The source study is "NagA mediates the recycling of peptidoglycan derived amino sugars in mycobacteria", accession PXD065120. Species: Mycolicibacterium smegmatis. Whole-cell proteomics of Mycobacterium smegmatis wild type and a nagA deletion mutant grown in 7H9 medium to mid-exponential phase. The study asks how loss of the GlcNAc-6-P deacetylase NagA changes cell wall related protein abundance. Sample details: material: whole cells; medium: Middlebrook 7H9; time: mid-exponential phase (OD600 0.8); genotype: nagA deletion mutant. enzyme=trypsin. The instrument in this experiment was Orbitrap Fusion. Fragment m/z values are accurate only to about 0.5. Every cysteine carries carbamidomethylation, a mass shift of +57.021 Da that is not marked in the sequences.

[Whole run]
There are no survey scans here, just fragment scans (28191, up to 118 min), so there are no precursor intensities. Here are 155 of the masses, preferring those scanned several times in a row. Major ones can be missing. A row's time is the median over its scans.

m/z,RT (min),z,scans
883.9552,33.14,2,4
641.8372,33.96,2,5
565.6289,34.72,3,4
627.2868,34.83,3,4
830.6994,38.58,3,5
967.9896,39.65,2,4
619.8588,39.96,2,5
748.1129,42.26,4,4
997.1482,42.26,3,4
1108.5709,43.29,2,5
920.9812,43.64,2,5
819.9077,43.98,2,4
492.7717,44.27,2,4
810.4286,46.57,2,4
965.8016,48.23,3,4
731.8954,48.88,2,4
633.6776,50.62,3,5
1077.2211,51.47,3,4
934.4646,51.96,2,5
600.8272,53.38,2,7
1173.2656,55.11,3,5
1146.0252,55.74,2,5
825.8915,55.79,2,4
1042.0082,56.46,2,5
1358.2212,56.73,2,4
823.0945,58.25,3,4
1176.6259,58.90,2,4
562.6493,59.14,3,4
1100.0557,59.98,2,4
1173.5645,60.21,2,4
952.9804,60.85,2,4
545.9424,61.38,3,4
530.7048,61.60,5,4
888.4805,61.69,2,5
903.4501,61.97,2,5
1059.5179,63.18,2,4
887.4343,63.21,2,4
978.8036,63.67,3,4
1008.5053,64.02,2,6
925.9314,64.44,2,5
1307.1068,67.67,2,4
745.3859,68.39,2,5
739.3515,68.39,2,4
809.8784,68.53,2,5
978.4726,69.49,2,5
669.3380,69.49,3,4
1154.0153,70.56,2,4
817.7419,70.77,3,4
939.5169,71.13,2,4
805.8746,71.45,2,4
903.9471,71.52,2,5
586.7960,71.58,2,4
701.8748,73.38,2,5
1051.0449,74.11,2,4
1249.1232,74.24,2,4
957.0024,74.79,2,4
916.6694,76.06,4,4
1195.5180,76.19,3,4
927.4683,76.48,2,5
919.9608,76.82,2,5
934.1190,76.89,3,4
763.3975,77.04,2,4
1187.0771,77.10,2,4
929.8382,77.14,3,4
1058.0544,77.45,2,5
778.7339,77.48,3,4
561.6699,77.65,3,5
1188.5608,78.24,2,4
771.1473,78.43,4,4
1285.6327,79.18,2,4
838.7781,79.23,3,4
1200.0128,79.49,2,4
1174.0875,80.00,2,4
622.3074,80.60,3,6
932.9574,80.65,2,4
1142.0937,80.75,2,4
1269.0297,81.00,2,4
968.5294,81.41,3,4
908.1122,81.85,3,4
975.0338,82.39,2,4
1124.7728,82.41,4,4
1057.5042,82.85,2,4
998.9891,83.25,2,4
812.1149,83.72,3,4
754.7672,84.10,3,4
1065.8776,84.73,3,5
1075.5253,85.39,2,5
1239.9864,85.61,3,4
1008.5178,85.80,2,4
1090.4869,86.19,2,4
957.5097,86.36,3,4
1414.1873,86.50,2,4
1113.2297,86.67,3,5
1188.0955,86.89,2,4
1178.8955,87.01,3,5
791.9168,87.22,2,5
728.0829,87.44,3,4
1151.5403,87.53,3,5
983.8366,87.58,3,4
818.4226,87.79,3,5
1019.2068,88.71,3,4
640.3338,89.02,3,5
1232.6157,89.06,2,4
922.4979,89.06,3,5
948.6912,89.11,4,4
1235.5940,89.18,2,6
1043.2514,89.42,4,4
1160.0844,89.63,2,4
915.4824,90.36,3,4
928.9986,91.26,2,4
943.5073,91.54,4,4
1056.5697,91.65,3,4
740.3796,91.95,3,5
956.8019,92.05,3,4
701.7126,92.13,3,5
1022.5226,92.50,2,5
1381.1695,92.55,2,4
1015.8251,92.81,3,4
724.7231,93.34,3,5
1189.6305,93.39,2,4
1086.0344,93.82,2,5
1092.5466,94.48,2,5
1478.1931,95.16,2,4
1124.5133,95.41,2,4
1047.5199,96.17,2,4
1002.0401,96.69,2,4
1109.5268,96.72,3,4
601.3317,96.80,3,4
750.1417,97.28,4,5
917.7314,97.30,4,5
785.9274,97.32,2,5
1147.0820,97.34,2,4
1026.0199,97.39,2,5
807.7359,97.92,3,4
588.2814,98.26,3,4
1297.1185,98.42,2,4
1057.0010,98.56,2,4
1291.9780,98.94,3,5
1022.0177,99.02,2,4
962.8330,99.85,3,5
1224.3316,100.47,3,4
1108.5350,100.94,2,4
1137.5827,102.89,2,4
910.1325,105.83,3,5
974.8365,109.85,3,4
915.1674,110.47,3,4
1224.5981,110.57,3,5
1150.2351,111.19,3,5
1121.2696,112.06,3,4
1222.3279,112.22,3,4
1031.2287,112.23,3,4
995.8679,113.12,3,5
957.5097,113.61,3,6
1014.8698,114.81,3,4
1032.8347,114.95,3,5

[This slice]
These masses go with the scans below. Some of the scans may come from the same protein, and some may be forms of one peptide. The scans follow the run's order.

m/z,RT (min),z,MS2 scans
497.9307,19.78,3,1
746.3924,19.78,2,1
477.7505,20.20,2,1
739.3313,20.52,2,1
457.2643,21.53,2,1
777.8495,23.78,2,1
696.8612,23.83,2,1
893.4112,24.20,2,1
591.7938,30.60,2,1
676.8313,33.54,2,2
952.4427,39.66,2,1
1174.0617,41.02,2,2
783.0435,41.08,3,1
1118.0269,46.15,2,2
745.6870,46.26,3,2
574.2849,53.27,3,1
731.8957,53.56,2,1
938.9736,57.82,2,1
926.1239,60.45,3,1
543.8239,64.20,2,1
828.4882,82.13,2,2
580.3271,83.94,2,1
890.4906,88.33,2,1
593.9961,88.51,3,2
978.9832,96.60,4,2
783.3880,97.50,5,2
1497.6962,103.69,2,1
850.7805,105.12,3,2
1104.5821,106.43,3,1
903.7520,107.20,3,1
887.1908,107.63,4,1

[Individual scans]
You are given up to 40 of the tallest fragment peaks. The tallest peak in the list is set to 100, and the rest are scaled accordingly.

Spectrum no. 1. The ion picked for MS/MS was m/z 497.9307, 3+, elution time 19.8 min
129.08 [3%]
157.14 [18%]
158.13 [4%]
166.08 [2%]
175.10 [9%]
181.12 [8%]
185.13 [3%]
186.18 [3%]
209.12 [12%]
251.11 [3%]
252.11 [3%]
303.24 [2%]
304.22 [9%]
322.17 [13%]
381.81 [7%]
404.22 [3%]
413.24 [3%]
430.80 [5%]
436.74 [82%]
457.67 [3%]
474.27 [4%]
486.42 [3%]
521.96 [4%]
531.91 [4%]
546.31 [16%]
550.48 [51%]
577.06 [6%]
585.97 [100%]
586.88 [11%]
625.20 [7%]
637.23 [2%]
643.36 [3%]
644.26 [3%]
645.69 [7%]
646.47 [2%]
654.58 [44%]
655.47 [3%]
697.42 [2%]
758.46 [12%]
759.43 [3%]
Interpreted peaks: y12²⁺ (585.97); y13³⁺ (436.74); y11²⁺ (550.48); y13²⁺ (654.58); a2 or y1-H2O (157.14); y6 (546.31); b3 (322.17); y8 (758.46); y1 (175.10); b3-H2O (304.22); y10²⁺ (521.96); y8+i (759.43); b2 (185.13); y4 (404.22); y9²⁺ (457.67); y3 (303.24)
Interpretation: AIHAGQRPDAATGAR
Confidence: 0.99

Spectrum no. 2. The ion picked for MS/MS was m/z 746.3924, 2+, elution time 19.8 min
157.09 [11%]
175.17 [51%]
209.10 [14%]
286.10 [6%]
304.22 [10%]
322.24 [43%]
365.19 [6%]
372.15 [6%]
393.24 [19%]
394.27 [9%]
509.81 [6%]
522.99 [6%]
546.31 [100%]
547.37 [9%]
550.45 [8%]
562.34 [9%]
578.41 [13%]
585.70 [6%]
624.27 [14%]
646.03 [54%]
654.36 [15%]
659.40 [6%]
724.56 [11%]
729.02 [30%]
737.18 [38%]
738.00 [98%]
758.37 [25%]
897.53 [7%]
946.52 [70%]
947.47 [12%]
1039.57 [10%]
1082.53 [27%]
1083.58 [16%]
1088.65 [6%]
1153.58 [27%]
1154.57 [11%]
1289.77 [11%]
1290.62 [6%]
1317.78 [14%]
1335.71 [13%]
The same neutral mass as scan 1, in a different charge state and at about the same time. Shared peaks include that scan's b3, y1, y6, y8, y12²⁺ and y13²⁺.
Interpreted peaks: y6 (546.31); b9 (946.52); y1 (175.17); b3 (322.24); p-H2O²⁺ (737.18); y11-NH3 (1082.53); y12-NH3 (1153.58); y8 (758.37); b4 (393.24); y11-NH3+i (1083.58); y13²⁺ (654.36); b14 (1317.78); b6 (578.41); b9+i (947.47); a2 or y1-H2O (157.09); y12-NH3+i (1154.57); y13-H2O or a14 (1289.77); b3-H2O (304.22); y6+i (547.37); y9-NH3 (897.53); y3-NH3 (286.10); a4 (365.19); b14²⁺ (659.40); y12²⁺ (585.70); b11 (1088.65)
Interpretation: AIHAGQRPDAATGAR
Confidence: 0.99

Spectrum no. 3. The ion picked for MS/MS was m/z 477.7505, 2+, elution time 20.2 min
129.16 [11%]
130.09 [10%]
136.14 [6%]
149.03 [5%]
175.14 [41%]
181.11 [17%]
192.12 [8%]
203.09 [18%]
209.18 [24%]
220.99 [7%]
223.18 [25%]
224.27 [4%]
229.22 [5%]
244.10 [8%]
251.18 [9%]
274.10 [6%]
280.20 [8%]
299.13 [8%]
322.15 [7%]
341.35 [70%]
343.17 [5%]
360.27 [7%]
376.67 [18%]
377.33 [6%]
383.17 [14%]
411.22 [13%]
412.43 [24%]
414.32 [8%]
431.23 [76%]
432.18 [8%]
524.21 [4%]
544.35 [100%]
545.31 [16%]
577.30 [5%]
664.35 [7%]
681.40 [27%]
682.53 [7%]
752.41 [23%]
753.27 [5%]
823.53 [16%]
Interpreted peaks: y5 (544.35); y4 (431.23); y6²⁺ (341.35); y1 or a2 (175.14); y6 (681.40); y8²⁺ (412.43); y7 (752.41); y7²⁺ (376.67); b2 (203.09); y5+i (545.31); y8 (823.53); a4 (383.17); b4 (411.22); y4+i (432.18); y4-NH3 (414.32); y3 (360.27); y6-NH3 (664.35); y6+i (682.53); b3 (274.10); b6-H2O (577.30); y2-NH3 (229.22); y3-NH3 (343.17); y7+i (753.27); b5 (524.21)
Interpretation: MAAHIANAR
Confidence: 0.99

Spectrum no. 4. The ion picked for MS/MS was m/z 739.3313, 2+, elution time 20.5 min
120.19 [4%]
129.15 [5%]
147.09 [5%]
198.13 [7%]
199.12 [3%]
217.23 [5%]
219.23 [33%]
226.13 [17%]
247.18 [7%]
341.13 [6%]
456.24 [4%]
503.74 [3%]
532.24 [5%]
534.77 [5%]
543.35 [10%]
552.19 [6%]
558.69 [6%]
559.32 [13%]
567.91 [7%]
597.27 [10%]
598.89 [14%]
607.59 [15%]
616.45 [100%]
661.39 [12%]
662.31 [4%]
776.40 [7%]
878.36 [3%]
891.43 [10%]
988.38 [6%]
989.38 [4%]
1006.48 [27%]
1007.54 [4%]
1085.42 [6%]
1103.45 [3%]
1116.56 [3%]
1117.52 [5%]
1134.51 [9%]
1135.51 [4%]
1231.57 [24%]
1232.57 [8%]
Interpreted peaks: y10²⁺ (616.45); a2 (219.23); y8 (1006.48); y10 (1231.57); y10-H2O²⁺ (607.59); a5 (559.32); y5 (661.39); y7 (891.43); y9 (1134.51); y10+i (1232.57); y9²⁺ (567.91); b2 (247.18); y6 (776.40); y8-H2O (988.38); b9-NH3 (1085.42); y1 (147.09); y9-NH3 (1117.52); y4 (532.24); y1-H2O (129.15); y9+i (1135.51); y8+i (1007.54); y5+i (662.31); y8²⁺ (503.74); y9-H2O (1116.56)
Interpretation: FVPQDDDERNDK
Confidence: 0.99

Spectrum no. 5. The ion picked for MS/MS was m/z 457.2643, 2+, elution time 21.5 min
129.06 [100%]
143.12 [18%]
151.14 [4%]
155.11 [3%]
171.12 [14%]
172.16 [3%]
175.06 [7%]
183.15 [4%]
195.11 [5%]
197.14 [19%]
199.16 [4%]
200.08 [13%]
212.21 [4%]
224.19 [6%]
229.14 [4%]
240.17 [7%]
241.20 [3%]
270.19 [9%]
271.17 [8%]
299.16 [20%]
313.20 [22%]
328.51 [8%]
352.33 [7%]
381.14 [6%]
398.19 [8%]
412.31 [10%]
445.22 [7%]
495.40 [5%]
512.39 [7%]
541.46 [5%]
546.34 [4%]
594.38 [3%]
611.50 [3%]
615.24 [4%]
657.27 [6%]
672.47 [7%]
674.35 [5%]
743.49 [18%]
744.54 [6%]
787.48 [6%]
Interpreted peaks: b4 (299.16); y8 (743.49); a2 (143.12); b2 (171.12); b5-H2O (352.33); y4 (445.22); y1 (175.06); y7 (672.47); a7 (512.39); b3-H2O (224.19); y8+i (744.54); b8 (611.50)
Interpretation: AVAGAVAAQR
Confidence: 0.99

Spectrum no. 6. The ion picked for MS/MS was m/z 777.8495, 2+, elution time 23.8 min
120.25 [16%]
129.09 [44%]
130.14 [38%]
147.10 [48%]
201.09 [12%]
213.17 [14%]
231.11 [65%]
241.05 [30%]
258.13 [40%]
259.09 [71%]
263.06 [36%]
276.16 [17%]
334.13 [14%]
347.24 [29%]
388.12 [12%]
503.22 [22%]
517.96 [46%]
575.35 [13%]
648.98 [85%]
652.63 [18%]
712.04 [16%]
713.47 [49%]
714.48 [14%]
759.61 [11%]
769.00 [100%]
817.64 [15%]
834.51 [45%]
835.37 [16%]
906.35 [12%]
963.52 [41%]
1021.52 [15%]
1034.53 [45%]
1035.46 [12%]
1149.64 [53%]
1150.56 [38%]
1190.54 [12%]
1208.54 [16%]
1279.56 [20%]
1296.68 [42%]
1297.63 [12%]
Interpreted peaks: p-H2O²⁺ (769.00); y11²⁺ (648.98); b2 (259.09); a2 (231.11); y10 (1149.64); y12²⁺ (713.47); y1 (147.10); y9²⁺ (517.96); y7 (834.51); y9 (1034.53); y1-H2O (129.09); y11 (1296.68); y8 (963.52); y2-H2O (258.13); y10+i (1150.56); b2-H2O (241.05); y3 (347.24); b4-H2O (503.22); b11 (1279.56); y2 (276.16); imm F (120.25); b10 (1208.54); y7+i (835.37); y10²⁺ (575.35); y9+i (1035.46); b3-H2O (388.12); b10-H2O (1190.54); y11+i (1297.63)
Interpretation: EEFDAETRTEAEK
Confidence: 0.99

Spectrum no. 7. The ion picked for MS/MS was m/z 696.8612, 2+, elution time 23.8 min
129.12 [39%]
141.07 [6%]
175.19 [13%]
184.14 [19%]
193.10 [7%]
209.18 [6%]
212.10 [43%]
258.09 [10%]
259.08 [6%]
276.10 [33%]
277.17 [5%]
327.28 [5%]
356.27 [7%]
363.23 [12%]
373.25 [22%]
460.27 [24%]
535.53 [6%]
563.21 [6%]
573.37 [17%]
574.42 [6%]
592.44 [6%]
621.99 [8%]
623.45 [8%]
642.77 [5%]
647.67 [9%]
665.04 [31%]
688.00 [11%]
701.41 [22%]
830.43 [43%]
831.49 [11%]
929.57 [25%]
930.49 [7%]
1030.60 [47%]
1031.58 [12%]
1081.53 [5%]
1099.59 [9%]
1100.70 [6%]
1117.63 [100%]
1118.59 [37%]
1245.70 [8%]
Interpreted peaks: y10 (1117.63); y9 (1030.60); y7 (830.43); y10+i (1118.59); y2 or b2 (276.10); y8 (929.57); y4 (460.27); y6 (701.41); y3 (373.25); y5 (573.37); y1 (175.19); b3 (363.23); y9+i (1031.58); y7+i (831.49); p-H2O²⁺ (688.00); b2-H2O or y2-H2O (258.09); b10-H2O or y10-H2O (1099.59); y11²⁺ (623.45); y11 (1245.70); y3-NH3 (356.27); y8+i (930.49); y5+i (574.42); b5 (563.21)
Interpretation: M(ox)KSTVEQLSPTR
Confidence: 0.99

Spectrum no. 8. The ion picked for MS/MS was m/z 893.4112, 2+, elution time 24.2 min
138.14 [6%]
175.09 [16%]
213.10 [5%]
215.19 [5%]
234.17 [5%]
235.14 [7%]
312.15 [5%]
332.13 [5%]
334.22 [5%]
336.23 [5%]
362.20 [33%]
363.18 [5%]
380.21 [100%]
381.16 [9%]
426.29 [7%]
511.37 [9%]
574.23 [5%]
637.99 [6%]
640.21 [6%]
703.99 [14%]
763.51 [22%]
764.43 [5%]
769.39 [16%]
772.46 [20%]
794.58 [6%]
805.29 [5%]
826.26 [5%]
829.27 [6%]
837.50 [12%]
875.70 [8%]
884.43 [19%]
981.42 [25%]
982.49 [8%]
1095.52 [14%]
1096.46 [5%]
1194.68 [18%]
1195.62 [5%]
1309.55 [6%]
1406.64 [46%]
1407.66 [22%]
Interpreted peaks: b3 (380.21); y12 (1406.64); b3-H2O (362.20); y8 (981.42); y13-H2O²⁺ (763.51); y12+i (1407.66); y13²⁺ (772.46); y10 (1194.68); y1 (175.09); y6 (769.39); y12²⁺ (703.99); y9 (1095.52); b3+i (381.16); y4 (511.37); y8+i (982.49); y11 (1309.55); y5 (640.21); y2 (312.15); b5-H2O (574.23); b7 (805.29); y9+i (1096.46); a2 (215.19); y10+i (1195.62)
Interpretation: ELHPDVNPDEEAQHR
Confidence: 0.99

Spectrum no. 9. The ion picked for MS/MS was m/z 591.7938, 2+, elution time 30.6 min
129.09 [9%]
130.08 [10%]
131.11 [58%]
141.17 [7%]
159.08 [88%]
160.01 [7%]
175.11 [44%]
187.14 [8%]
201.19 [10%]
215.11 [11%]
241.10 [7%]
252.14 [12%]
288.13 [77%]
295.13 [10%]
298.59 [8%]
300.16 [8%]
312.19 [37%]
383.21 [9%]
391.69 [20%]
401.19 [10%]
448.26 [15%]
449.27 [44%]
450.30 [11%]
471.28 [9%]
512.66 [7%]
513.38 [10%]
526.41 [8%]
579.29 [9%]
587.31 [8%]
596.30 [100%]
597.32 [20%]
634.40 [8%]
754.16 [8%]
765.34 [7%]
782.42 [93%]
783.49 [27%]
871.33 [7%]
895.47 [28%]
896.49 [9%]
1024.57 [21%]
Interpreted peaks: y4 (596.30); y5 (782.42); b3 (288.13); a2 (131.11); y1 (175.11); y3 (449.27); y2 (312.19); y6 (895.47); y5+i (783.49); y7 (1024.57); y5²⁺ (391.69); y4+i (597.32); y6²⁺ (448.26); y3+i (450.30); y2-NH3 (295.13); b4 (401.19); b4-H2O (383.21); y6+i (896.49); y4-NH3 (579.29); y4²⁺ (298.59); b5 (587.31); y5-NH3 (765.34); b2-H2O (141.17); b7 (871.33); y7²⁺ (512.66)
Interpretation: SAELWFHHR
Confidence: 0.99

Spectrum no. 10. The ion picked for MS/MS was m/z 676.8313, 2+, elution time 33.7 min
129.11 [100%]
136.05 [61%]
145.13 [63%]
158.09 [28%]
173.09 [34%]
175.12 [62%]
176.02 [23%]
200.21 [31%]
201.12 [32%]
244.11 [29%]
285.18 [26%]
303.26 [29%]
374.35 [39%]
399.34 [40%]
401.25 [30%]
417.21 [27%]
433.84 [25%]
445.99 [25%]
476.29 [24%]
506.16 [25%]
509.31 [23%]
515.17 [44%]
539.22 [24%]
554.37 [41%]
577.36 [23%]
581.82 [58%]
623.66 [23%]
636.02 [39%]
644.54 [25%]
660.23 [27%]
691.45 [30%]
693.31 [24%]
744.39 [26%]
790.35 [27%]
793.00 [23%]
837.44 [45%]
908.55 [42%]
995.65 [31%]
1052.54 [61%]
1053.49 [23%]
Interpreted peaks: a2 (145.13); y1 (175.12); y12 (1052.54); y9 (837.44); y10 (908.55); b2 (173.09); y11 (995.65); y2-H2O (244.11); y1-NH3 (158.09); b8 (660.23); a5 (417.21); y10-H2O²⁺ (445.99); y7 (693.31); y12+i (1053.49)
Interpretation: TAQGSAGSGGGLFSR
Confidence: 0.99

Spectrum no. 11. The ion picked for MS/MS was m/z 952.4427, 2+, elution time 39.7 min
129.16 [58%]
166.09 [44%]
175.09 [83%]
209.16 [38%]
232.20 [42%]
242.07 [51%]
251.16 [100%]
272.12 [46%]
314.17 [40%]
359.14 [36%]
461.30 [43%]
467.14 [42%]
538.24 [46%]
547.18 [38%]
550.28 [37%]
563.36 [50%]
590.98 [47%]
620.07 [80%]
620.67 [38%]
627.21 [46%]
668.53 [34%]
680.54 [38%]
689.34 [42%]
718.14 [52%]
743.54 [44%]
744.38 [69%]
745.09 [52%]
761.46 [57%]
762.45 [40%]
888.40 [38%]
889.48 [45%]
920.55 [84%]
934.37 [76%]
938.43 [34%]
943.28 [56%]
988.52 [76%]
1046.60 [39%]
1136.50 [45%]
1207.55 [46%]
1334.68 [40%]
Interpreted peaks: y1-H2O (129.16); p-H2O²⁺ (943.28); b2 (242.07); b6-NH3 (538.24); y11 (1207.55); y10 (1136.50); b5-NH3 (467.14)
Interpretation: IQAGNAAAAGDSDAWEQTK
Confidence: 0.60

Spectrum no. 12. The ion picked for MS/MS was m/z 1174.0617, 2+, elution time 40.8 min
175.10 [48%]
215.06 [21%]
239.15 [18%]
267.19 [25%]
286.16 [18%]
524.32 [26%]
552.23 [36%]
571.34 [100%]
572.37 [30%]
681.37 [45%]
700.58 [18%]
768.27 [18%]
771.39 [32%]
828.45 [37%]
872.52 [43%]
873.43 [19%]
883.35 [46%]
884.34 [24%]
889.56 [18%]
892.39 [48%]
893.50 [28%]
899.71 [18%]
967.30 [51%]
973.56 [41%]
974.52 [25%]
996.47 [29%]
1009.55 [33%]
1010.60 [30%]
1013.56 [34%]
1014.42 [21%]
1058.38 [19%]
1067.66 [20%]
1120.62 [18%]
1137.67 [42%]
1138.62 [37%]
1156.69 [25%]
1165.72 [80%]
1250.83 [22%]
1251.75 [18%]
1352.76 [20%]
Interpreted peaks: y5 (571.34); y17²⁺ (967.30); y1 (175.10); b8 (883.35); b6 (681.37); y8 (872.52); y10 (1137.67); y10+i (1138.62); b5 (552.23); y9 (1009.55); y7 (771.39); y5+i (572.37); b9 (996.47); a5 (524.32); b8+i (884.34); y11 (1250.83); b2 (215.06); y8+i (873.43); b7 (768.27); y6 (700.58); y11+i (1251.75); b3 (286.16); y10-NH3 (1120.62)
Interpretation: DVAEHESDLTIQHTAEPIGER
Confidence: 0.99

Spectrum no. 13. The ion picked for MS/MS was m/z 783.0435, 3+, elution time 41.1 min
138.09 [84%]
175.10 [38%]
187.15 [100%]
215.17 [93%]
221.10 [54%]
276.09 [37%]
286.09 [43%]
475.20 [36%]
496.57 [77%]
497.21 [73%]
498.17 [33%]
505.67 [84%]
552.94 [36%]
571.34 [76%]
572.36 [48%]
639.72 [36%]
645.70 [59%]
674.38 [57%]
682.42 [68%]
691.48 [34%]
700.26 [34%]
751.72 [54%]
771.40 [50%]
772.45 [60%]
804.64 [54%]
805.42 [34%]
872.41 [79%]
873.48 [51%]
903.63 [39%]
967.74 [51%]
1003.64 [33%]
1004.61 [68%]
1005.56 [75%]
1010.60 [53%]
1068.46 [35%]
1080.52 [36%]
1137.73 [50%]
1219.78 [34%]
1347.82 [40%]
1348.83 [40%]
Same neutral mass as scan 12, at another charge and at about the same time. Shared peaks include that scan's b2, b3, y1, y5, y6, y7 and y8.
Interpreted peaks: a2 (187.15); b2 (215.17); y8 (872.41); y5 (571.34); y8+i (873.48); y7 (771.40); b3 (286.09); y1 (175.10); y6 (700.26)
Interpretation: DVAEHESDLTIQHTAEPIGER
Confidence: 0.90

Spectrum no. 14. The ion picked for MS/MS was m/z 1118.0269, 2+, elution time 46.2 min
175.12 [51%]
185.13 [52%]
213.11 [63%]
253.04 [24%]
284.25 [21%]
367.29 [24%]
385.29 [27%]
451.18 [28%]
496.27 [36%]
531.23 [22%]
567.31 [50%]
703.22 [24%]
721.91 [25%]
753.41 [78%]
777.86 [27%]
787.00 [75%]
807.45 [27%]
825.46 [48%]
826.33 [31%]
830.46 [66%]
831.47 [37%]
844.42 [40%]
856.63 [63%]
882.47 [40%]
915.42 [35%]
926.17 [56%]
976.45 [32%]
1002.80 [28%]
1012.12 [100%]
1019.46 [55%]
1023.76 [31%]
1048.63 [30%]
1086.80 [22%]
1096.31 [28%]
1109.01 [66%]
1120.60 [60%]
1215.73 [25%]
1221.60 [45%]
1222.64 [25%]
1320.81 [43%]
Interpreted peaks: y17²⁺ (1012.12); y6 (753.41); y13²⁺ (787.00); p-H2O²⁺ (1109.01); b2 (213.11); y9 (1120.60); y15²⁺ (926.17); y8 (1019.46); a2 (185.13); y1 (175.12); y5 (567.31); y10 (1221.60); y11 (1320.81); y14²⁺ (844.42); y7 (882.47); y4 (496.27); b8 (915.42); y16²⁺ (976.45); b4 (385.29); y13-H2O²⁺ (777.86); y10+i (1222.64); b4-H2O (367.29); b3 (284.25)
Interpretation: LVATYDHDVTTHEWATGYR
Confidence: 0.99

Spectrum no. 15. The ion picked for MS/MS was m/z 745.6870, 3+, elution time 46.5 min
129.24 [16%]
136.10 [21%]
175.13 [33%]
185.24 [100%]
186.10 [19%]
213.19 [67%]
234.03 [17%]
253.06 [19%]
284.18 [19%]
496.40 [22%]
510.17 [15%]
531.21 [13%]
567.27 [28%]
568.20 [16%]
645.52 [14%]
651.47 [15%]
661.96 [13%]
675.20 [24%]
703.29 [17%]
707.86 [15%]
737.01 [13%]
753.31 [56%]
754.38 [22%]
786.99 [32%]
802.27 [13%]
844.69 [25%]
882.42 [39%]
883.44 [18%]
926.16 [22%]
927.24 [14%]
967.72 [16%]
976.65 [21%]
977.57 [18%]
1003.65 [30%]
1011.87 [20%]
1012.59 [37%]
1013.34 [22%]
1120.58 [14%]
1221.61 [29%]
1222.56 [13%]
The same neutral mass as scan 14, at another charge and at about the same time. Shared peaks include that scan's y7, y9, y10, y13²⁺, y14²⁺, y15²⁺, y16²⁺ and y17²⁺.
Interpreted peaks: a2 (185.24); b2 (213.19); y6 (753.31); y7 (882.42); y1 (175.13); y13²⁺ (786.99); y10 (1221.61); y5 (567.27); y14²⁺ (844.69); y17³⁺ (675.20); y4 (496.40); y6+i (754.38); y15²⁺ (926.16); imm Y (136.10); y16²⁺ (976.65); y17²⁺ (1011.87); b3 (284.18); y7+i (883.44); y8²⁺ (510.17); y16³⁺ (651.47); y9 (1120.58); y10+i (1222.56)
Interpretation: LVATYDHDVTTHEWATGYR
Confidence: 0.99

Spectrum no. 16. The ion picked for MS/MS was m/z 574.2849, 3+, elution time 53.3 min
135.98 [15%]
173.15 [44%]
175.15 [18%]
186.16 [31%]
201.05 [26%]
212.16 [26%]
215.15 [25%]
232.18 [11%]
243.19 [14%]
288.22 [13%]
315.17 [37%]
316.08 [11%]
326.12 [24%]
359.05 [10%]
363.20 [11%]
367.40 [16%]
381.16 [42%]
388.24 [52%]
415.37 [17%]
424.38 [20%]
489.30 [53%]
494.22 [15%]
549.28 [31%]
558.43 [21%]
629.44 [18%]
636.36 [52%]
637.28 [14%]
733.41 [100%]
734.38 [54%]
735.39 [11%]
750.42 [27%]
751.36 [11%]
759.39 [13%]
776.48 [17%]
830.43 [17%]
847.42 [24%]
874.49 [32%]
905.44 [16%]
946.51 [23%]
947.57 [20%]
Interpreted peaks: y7-NH3 (733.41); y7-NH3+i (734.38); y5 (489.30); y6 (636.36); y4 (388.24); b3 (381.16); b8 (874.49); b5 (549.28); y7 (750.42); y2-NH3 (215.15); y8 (847.42); y8²⁺ (424.38); y1 (175.15); y8-H2O²⁺ (415.37); y8-NH3 (830.43); y6+i (637.28); b7 (759.39); y7+i (751.36); y2 (232.18); b3-H2O (363.20)
Interpretation: DQHPAPLDPNFTGVGR
Confidence: 0.99

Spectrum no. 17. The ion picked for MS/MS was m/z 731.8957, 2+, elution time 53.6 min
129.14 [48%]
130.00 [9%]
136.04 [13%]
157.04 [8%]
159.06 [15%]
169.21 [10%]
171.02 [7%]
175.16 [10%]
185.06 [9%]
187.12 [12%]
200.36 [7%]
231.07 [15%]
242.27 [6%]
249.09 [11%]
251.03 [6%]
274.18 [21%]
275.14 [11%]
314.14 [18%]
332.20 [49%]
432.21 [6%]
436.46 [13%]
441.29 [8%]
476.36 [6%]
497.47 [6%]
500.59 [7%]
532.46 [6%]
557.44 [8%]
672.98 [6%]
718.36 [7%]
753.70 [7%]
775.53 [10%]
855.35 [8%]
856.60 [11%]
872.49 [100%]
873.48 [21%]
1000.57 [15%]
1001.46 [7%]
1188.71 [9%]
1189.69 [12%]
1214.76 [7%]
Interpreted peaks: y7 (872.49); b3-H2O (332.20); y7+i (873.48); y8 (1000.57); imm W (159.06); b2-H2O (231.07); imm Y (136.04); b2 (249.09); y6 (775.53); y1 (175.16); y1-H2O (157.04); y9²⁺ (557.44); y3-NH3 (441.29); y8+i (1001.46); y10 (1214.76); y5 (718.36)
Interpretation: FTTIKPGPYPWR
Confidence: 0.99

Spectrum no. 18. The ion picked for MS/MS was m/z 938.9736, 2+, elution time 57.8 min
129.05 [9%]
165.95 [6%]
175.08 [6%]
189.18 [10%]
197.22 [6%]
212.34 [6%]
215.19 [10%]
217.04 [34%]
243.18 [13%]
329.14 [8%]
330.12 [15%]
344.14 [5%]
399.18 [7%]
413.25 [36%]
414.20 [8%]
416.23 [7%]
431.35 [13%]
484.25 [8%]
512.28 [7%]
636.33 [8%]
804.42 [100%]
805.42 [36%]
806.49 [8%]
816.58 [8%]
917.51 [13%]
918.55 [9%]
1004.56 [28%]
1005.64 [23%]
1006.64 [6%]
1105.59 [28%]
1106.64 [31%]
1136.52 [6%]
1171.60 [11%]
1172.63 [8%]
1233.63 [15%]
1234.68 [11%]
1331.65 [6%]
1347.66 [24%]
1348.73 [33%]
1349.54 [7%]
Interpreted peaks: y8 (804.42); b4-H2O (413.25); y8+i (805.42); b2 (217.04); y11 (1105.59); y10 (1004.56); y13 (1347.66); b3 (330.12); y12 (1233.63); y9 (917.51); b4 (431.35); y12+i (1234.68); a2 (189.18); y9+i (918.55); y6 (636.33); y3 (329.14); b5-H2O (512.28); y4-NH3 (399.18); y4 (416.23); y1 (175.08)
Interpretation: SELTVNQTSLPAGYSGPR
Confidence: 0.99

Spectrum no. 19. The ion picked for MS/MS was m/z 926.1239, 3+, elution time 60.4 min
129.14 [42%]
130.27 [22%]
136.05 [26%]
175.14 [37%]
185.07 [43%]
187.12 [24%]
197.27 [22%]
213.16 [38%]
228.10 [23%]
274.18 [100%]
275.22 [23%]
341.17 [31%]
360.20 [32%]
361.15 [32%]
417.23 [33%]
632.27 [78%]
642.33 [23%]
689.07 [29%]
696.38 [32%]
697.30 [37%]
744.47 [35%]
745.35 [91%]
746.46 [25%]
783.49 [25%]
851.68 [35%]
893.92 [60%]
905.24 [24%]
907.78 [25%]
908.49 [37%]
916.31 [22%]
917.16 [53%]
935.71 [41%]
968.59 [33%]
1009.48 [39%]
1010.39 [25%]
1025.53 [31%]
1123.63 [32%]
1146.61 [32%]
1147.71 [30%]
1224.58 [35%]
Interpreted peaks: y2 (274.18); y7 (745.35); y6 (632.27); y9 (1009.48); y8 (908.49); y13²⁺ (697.30); y1 (175.14); y11 (1224.58); b10 (968.59); b7 (696.38); y10 (1123.63); b11 (1025.53); imm Y (136.05); b8 (783.49); y9+i (1010.39); y7+i (746.46); y17²⁺ (905.24)
Interpretation: KGGLLQVSGQGPM(ox)DPATNTYIGEGDVR
Confidence: 0.90

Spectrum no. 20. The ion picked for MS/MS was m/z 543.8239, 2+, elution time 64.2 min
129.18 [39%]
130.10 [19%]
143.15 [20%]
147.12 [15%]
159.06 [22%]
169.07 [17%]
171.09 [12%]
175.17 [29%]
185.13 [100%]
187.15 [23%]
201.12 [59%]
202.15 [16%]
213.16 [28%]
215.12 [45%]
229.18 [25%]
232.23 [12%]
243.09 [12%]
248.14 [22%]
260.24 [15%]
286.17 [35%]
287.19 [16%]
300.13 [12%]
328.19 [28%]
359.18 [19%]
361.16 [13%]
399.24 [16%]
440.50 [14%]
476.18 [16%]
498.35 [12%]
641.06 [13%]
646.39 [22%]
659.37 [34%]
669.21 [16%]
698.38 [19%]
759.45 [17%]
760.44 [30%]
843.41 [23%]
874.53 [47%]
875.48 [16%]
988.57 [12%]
Interpreted peaks: a2 (185.13); y8 (874.53); y1-H2O (129.18); y5-H2O²⁺ (286.17); b2 (213.16); b3 (328.19); y2 (248.14); y6 (646.39); y3-H2O (359.18); y7 (759.45); y4 (476.18); y8+i (875.48); y1 (147.12); a3 (300.13); b5 (498.35)
Interpretation: LVDLGLVETK
Confidence: 0.99

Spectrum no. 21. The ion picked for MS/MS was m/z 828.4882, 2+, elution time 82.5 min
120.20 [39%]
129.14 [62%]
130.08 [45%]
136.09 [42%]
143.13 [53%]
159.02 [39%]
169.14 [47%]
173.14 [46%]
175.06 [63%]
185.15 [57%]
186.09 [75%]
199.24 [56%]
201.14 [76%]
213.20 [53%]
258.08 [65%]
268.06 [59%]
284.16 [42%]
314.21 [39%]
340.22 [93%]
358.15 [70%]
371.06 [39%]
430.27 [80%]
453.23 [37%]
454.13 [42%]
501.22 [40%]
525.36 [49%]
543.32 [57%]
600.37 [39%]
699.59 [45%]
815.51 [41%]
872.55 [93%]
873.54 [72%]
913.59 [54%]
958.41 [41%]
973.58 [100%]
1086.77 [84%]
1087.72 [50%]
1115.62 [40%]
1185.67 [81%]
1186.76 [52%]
Interpreted peaks: y11 (973.58); b4-H2O (340.22); y10 (872.55); y12 (1086.77); y13 (1185.67); y4 (430.27); b2 (186.09); b4 (358.15); y1-H2O (129.14); y5 (543.32); y13+i (1186.76); y12+i (1087.72); y5-H2O (525.36); y9 (815.51); y6 (600.37); b5-H2O (453.23)
Interpretation: GQATIVLTGGGTGIGLLK
Confidence: 0.99

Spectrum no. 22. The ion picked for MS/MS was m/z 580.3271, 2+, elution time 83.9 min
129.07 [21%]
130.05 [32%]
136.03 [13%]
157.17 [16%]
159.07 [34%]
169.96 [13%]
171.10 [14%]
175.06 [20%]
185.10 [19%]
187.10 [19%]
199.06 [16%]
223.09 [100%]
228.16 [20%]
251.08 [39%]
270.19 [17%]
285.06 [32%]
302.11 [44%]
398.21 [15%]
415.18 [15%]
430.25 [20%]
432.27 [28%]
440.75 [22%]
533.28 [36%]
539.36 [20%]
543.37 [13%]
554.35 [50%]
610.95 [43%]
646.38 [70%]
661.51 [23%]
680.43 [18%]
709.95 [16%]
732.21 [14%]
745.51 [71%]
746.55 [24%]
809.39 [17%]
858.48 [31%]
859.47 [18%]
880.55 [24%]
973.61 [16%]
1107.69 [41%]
Interpreted peaks: y7 (745.51); y6 (646.38); b2 (302.11); y5 (533.28); y8 (858.48); y4 (432.27); y7+i (746.55); y1 (175.06); y8²⁺ (430.25); y8+i (859.47); y2-H2O (270.19); y1-H2O (157.17); y9 (973.61); b3 (415.18); b3-NH3 (398.21)
Interpretation: WDIVLTGSLR
Confidence: 0.99

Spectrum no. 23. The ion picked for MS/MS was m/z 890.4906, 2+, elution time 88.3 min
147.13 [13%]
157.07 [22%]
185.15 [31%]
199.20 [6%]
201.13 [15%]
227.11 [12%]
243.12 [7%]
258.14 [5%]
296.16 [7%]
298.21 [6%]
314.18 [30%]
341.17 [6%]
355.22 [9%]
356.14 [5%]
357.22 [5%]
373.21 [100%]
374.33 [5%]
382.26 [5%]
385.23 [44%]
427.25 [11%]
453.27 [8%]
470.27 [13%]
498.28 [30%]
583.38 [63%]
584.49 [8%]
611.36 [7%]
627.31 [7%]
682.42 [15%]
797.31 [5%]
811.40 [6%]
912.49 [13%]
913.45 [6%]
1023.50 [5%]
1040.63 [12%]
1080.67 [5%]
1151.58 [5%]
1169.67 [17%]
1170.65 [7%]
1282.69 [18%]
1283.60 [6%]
Interpreted peaks: y3 (373.21); y5 (583.38); b4 (385.23); b2 (185.15); b3 (314.18); b5 (498.28); a2 (157.07); y11 (1282.69); y10 (1169.67); y6 (682.42); y1 (147.13); y8 (912.49); a5 (470.27); y9 (1040.63); y3-H2O (355.22); y5+i (584.49); b6 (611.36); b3-H2O (296.16); y10+i (1170.65); y7 (811.40); y11+i (1283.60); y8+i (913.45); a4 (357.22); y2-H2O (258.14); b10-H2O (1080.67); y10-H2O (1151.58); y9-NH3 (1023.50); y3+i (374.33)
Interpretation: AIEALLEQTEVPLPEK
Confidence: 0.99

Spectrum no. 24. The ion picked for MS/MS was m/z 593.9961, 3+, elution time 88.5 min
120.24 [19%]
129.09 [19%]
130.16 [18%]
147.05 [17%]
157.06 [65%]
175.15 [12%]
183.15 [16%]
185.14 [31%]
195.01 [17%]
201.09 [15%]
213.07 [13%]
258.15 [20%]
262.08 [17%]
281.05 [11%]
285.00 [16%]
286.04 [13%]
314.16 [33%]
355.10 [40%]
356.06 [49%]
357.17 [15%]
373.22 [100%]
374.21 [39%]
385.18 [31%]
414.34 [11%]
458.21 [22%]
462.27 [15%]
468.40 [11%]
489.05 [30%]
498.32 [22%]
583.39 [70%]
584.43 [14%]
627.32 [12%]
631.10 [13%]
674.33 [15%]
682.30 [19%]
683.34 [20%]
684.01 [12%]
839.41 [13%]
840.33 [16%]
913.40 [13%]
The same neutral mass as scan 23, at another charge and at about the same time. Shared peaks include scan 23's b2, b3, b4, b5, y1, y3, y5 and y6.
Interpreted peaks: y3 (373.22); y5 (583.39); a2 (157.06); b3 (314.16); b4 (385.18); b2 (185.14); b5 (498.32); y2-H2O (258.15); y6 (682.30); y1-H2O (129.09); y1 (147.05); y5+i (584.43)
Interpretation: AIEALLEQTEVPLPEK
Confidence: 0.99

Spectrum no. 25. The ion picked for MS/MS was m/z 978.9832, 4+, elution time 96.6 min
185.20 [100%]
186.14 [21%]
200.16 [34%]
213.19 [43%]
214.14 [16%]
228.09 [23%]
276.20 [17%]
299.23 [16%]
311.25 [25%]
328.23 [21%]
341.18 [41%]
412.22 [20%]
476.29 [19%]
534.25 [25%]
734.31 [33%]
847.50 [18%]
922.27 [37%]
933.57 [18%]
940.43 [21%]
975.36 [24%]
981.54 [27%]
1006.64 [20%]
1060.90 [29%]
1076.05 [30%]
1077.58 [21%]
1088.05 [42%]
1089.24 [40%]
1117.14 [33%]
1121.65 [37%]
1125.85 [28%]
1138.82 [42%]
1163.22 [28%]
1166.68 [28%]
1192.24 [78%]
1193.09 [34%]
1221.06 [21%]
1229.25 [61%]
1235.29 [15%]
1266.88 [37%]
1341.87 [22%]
Interpreted peaks: a2 (185.20); y21²⁺ (1192.24); b2 (213.19); b3 (341.18); y7 (734.31); b28³⁺ (1060.90); y5 (534.25); y9 (975.36); y25³⁺ (940.43); b10-H2O (1077.58); b4 (412.22); y8 (847.50)
Interpretation: IVQAQIDEVVHNAIHGLDHDEEKFAEQLAEQGSSR
Confidence: 0.90

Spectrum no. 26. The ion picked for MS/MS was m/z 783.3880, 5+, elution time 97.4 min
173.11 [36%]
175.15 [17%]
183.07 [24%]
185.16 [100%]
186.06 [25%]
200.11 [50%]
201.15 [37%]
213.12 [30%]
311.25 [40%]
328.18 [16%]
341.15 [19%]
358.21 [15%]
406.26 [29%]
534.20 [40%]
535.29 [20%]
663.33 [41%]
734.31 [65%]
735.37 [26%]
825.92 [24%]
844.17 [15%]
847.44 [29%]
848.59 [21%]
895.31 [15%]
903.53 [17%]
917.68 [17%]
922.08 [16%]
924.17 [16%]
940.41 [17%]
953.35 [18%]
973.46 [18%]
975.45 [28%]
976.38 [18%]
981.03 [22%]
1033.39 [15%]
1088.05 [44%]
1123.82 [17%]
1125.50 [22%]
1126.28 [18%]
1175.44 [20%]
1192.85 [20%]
Same neutral mass as scan 25, at another charge. Shared peaks include scan 25's b2, b3, y5, y7, y8, y9 and y25³⁺.
Interpreted peaks: a2 (185.16); y7 (734.31); y6 (663.33); y5 (534.20); b2 (213.12); y4 (406.26); y8 (847.44); y9 (975.45); y7+i (735.37); y17²⁺ (981.03); y30³⁺ (1125.50); y11 (1175.44); b3 (341.15); y9+i (976.38); y20²⁺ (1123.82); y25³⁺ (940.41); y1 (175.15)
Interpretation: IVQAQIDEVVHNAIHGLDHDEEKFAEQLAEQGSSR
Confidence: 0.90

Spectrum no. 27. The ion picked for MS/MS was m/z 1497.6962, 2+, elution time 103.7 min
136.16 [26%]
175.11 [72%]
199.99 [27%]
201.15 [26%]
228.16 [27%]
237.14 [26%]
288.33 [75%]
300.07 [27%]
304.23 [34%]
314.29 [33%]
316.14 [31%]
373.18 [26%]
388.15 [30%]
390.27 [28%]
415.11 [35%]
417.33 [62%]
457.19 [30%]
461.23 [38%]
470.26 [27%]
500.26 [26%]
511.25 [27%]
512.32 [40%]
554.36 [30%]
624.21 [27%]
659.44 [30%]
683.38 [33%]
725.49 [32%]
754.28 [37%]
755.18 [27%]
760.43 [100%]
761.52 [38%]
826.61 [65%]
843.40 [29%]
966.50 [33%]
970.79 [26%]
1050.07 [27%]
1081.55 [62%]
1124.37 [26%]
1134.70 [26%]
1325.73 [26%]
Interpreted peaks: y6 (760.43); y2 (288.33); y1 (175.11); y3 (417.33); b9 (1081.55); y6+i (761.52); b6 (754.28); b3 (415.11); b8 (966.50); y5 (659.44); b4-NH3 (511.25); a4 (500.26); y11 (1325.73); imm Y (136.16)
Interpretation: ERELPEPDDEFAQLASEYDTIEELR
Confidence: 0.90

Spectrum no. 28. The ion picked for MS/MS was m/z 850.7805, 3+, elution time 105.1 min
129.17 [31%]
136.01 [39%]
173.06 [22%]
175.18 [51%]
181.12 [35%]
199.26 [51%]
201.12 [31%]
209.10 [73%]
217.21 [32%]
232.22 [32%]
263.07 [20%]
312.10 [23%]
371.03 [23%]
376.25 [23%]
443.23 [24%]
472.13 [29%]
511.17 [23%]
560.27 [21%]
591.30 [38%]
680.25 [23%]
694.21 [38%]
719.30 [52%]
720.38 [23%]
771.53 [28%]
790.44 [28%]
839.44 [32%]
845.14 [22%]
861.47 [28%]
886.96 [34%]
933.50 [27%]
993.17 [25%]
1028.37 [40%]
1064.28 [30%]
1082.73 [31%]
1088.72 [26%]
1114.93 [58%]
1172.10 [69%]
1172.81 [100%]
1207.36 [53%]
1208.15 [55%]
Interpreted peaks: b2 (209.10); y24²⁺ (1172.10); y25²⁺ (1207.36); y7 (719.30); y1 (175.18); y21²⁺ (1028.37); y18³⁺ (591.30); y13²⁺ (694.21); a2 (181.12); y18²⁺ (886.96); y7+i (720.38); b7 (680.25); p-H2O³⁺ (845.14)
Interpretation: HADTAALVAAAGDRLVDAISSAIGER
Confidence: 0.90

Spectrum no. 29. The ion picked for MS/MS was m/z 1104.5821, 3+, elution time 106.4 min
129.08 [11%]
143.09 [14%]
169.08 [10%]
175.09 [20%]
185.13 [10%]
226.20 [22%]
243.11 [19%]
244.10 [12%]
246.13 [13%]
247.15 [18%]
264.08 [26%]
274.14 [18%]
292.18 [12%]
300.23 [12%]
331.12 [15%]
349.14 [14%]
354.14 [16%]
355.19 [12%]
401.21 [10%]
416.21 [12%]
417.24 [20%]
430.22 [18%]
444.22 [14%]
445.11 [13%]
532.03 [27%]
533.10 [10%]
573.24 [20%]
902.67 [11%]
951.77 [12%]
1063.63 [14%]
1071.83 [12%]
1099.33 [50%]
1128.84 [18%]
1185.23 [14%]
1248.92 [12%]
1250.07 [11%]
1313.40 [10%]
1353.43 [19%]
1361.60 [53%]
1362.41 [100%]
Interpreted peaks: y23²⁺ (1361.60); y9²⁺ (532.03); a2 (264.08); y1 (175.09); b5-H2O (573.24); b2-H2O (274.14); y3 (430.22); y2 or b3-H2O (331.12); b3 (349.14); b4-H2O (444.22); b2 (292.18); y18²⁺ (1071.83); y21²⁺ (1248.92)
Interpretation: QYGLEPQQLIQILQQNNQLPAMFADVRR
Confidence: 0.90

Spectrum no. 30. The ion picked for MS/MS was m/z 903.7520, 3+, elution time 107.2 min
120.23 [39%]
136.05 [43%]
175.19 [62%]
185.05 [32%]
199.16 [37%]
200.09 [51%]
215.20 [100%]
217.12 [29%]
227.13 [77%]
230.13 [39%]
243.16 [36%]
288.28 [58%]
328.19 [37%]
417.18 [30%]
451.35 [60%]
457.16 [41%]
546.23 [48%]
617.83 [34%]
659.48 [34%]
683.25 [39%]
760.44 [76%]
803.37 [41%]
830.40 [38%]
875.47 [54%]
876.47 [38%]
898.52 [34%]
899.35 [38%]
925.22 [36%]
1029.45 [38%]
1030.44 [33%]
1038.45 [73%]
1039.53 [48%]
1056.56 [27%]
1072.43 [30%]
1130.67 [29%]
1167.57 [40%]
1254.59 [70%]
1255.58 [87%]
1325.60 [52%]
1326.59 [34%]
Compared with scan 27, this peptide measures about 285.14 Da lighter. Shared peaks include scan 27's y1, y2, y3, y5, y6 and y11.
Interpreted peaks: a2 (215.20); y6 (760.44); y8 (1038.45); y10 (1254.59); y1 (175.19); y2 (288.28); y7 (875.47); y11 (1325.60); y8+i (1039.53); y4 (546.23); imm Y (136.05); y9 (1167.57); imm F (120.23); y7+i (876.47); b2 (243.16); y5 (659.48); y11+i (1326.59); b9 or y18²⁺ (1072.43); y3 (417.18)
Interpretation: ELPEPDDEFAQLASEYDTIEELR
Confidence: 0.99

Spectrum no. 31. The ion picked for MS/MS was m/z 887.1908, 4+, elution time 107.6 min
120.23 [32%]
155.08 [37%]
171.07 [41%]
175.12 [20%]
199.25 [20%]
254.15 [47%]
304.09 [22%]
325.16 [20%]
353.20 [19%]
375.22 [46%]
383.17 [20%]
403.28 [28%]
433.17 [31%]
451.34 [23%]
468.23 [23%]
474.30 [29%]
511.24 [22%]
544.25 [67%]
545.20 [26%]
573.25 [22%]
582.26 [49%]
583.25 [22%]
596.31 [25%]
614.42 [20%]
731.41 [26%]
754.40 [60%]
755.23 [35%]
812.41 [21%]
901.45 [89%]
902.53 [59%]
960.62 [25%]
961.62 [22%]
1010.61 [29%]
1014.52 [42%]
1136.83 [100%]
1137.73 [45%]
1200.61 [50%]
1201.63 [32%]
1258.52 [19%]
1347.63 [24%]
Interpreted peaks: y9 (901.45); y8 (754.40); y9+i (902.53); y12 (1200.61); y6 (582.26); a4 (375.22); y10 (1014.52); a2 (171.07); y8+i (755.23); imm F (120.23); a5 (474.30); b4 (403.28); b8 (731.41); y13 (1347.63); y9²⁺ (451.34); b6 (573.25); y5 (511.24); y6+i (583.25); y3 (383.17); y1 (175.12); b2 (199.25)
Interpretation: VVGFVASAPGFGGQPGVVNGASELFGEIFGDAGAHAR isolated at M+1
Confidence: 0.90

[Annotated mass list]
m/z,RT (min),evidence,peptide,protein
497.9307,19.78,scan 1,AIHAGQRPDAATGAR,O-acetylhomoserine/O-acetylserine sulfhydrylase (I7FCS7)
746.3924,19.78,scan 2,AIHAGQRPDAATGAR,O-acetylhomoserine/O-acetylserine sulfhydrylase (I7FCS7)
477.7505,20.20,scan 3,MAAHIANAR,O-acetylhomoserine/O-acetylserine sulfhydrylase (I7FCS7)
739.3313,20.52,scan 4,FVPQDDDERNDK,pgl
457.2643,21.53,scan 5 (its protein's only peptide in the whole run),AVAGAVAAQR,Benzaldehyde dehydrogenase II (I7FGI0) (rests on one peptide)
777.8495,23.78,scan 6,EEFDAETRTEAEK,tig
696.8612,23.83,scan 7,M(ox)KSTVEQLSPTR,tig
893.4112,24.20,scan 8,ELHPDVNPDEEAQHR,dnaJ2
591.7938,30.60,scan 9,SAELWFHHR,DUF985 domain-containing protein (I7GFJ5)
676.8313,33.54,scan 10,TAQGSAGSGGGLFSR,dnaJ2
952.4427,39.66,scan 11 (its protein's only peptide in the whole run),IQAGNAAAAGDSDAWEQTK (uncertain),"ATPase associated with various cellular activities (A0R114), if the peptide is right (rests on one peptide)"
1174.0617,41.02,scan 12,DVAEHESDLTIQHTAEPIGER,pcaH
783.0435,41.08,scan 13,DVAEHESDLTIQHTAEPIGER,pcaH
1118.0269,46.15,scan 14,LVATYDHDVTTHEWATGYR,pcaH
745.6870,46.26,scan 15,LVATYDHDVTTHEWATGYR,pcaH
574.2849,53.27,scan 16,DQHPAPLDPNFTGVGR,pcaH
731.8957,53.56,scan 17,FTTIKPGPYPWR,pcaH
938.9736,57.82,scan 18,SELTVNQTSLPAGYSGPR,DUF985 domain-containing protein (I7GFJ5)
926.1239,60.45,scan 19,KGGLLQVSGQGPM(ox)DPATNTYIGEGDVR,"Endoribonuclease L-PSP, putative (A0QYT8)"
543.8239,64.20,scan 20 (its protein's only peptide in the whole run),LVDLGLVETK,Transcriptional regulator (A0QVS9) (rests on one peptide)
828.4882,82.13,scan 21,GQATIVLTGGGTGIGLLK,pgl
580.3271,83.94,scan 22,WDIVLTGSLR,pcaH
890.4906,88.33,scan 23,AIEALLEQTEVPLPEK,tig
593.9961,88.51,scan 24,AIEALLEQTEVPLPEK,tig
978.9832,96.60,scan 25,IVQAQIDEVVHNAIHGLDHDEEKFAEQLAEQGSSR,tig
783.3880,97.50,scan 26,IVQAQIDEVVHNAIHGLDHDEEKFAEQLAEQGSSR,tig
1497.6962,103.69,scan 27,ERELPEPDDEFAQLASEYDTIEELR,tig
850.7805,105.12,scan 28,HADTAALVAAAGDRLVDAISSAIGER,pgl
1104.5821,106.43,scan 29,QYGLEPQQLIQILQQNNQLPAMFADVRR,tig
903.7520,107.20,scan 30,ELPEPDDEFAQLASEYDTIEELR,tig
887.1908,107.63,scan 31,VVGFVASAPGFGGQPGVVNGASELFGEIFGDAGAHAR isolated at M+1,Endoribonuclease L-PSP family (I7FUB6)

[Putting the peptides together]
- Scans 1, 2 and 3: 2 peptides of O-acetylhomoserine/O-acetylserine sulfhydrylase (MSMEI_0232, I7FCS7). These scans cover residues 12-26 and 294-302 of its 431 residues.
- Scans 4, 21 and 28: 3 peptides of 6-phosphogluconolactonase (pgl, A0QWX6). These scans cover residues 9-52 and 75-86 of its 244 residues.
- Scans 6, 7, 23, 24, 25, 26, 27, 29 and 30: 7 peptides of Trigger factor (tig, A0R199). These scans cover residues 1-12, 239-263, 286-349 and 383-410 of its 469 residues.
- Scans 8 and 10: 2 peptides of Chaperone protein DnaJ (dnaJ2, I7GCC0). These scans cover residues 30-44 and 359-373 of its 381 residues.
- Scans 9 and 18: 2 peptides of DUF985 domain-containing protein (MSMEI_5464, I7GFJ5). These scans cover residues 28-45 and 68-76 of its 148 residues.
- Scans 12, 13, 14, 15, 16, 17 and 22: 5 peptides of Protocatechuate 3,4-dioxygenase, beta subunit (pcaH, A0QVK0). These scans cover residues 68-88, 124-139, 150-161 and 215-243 of its 248 residues.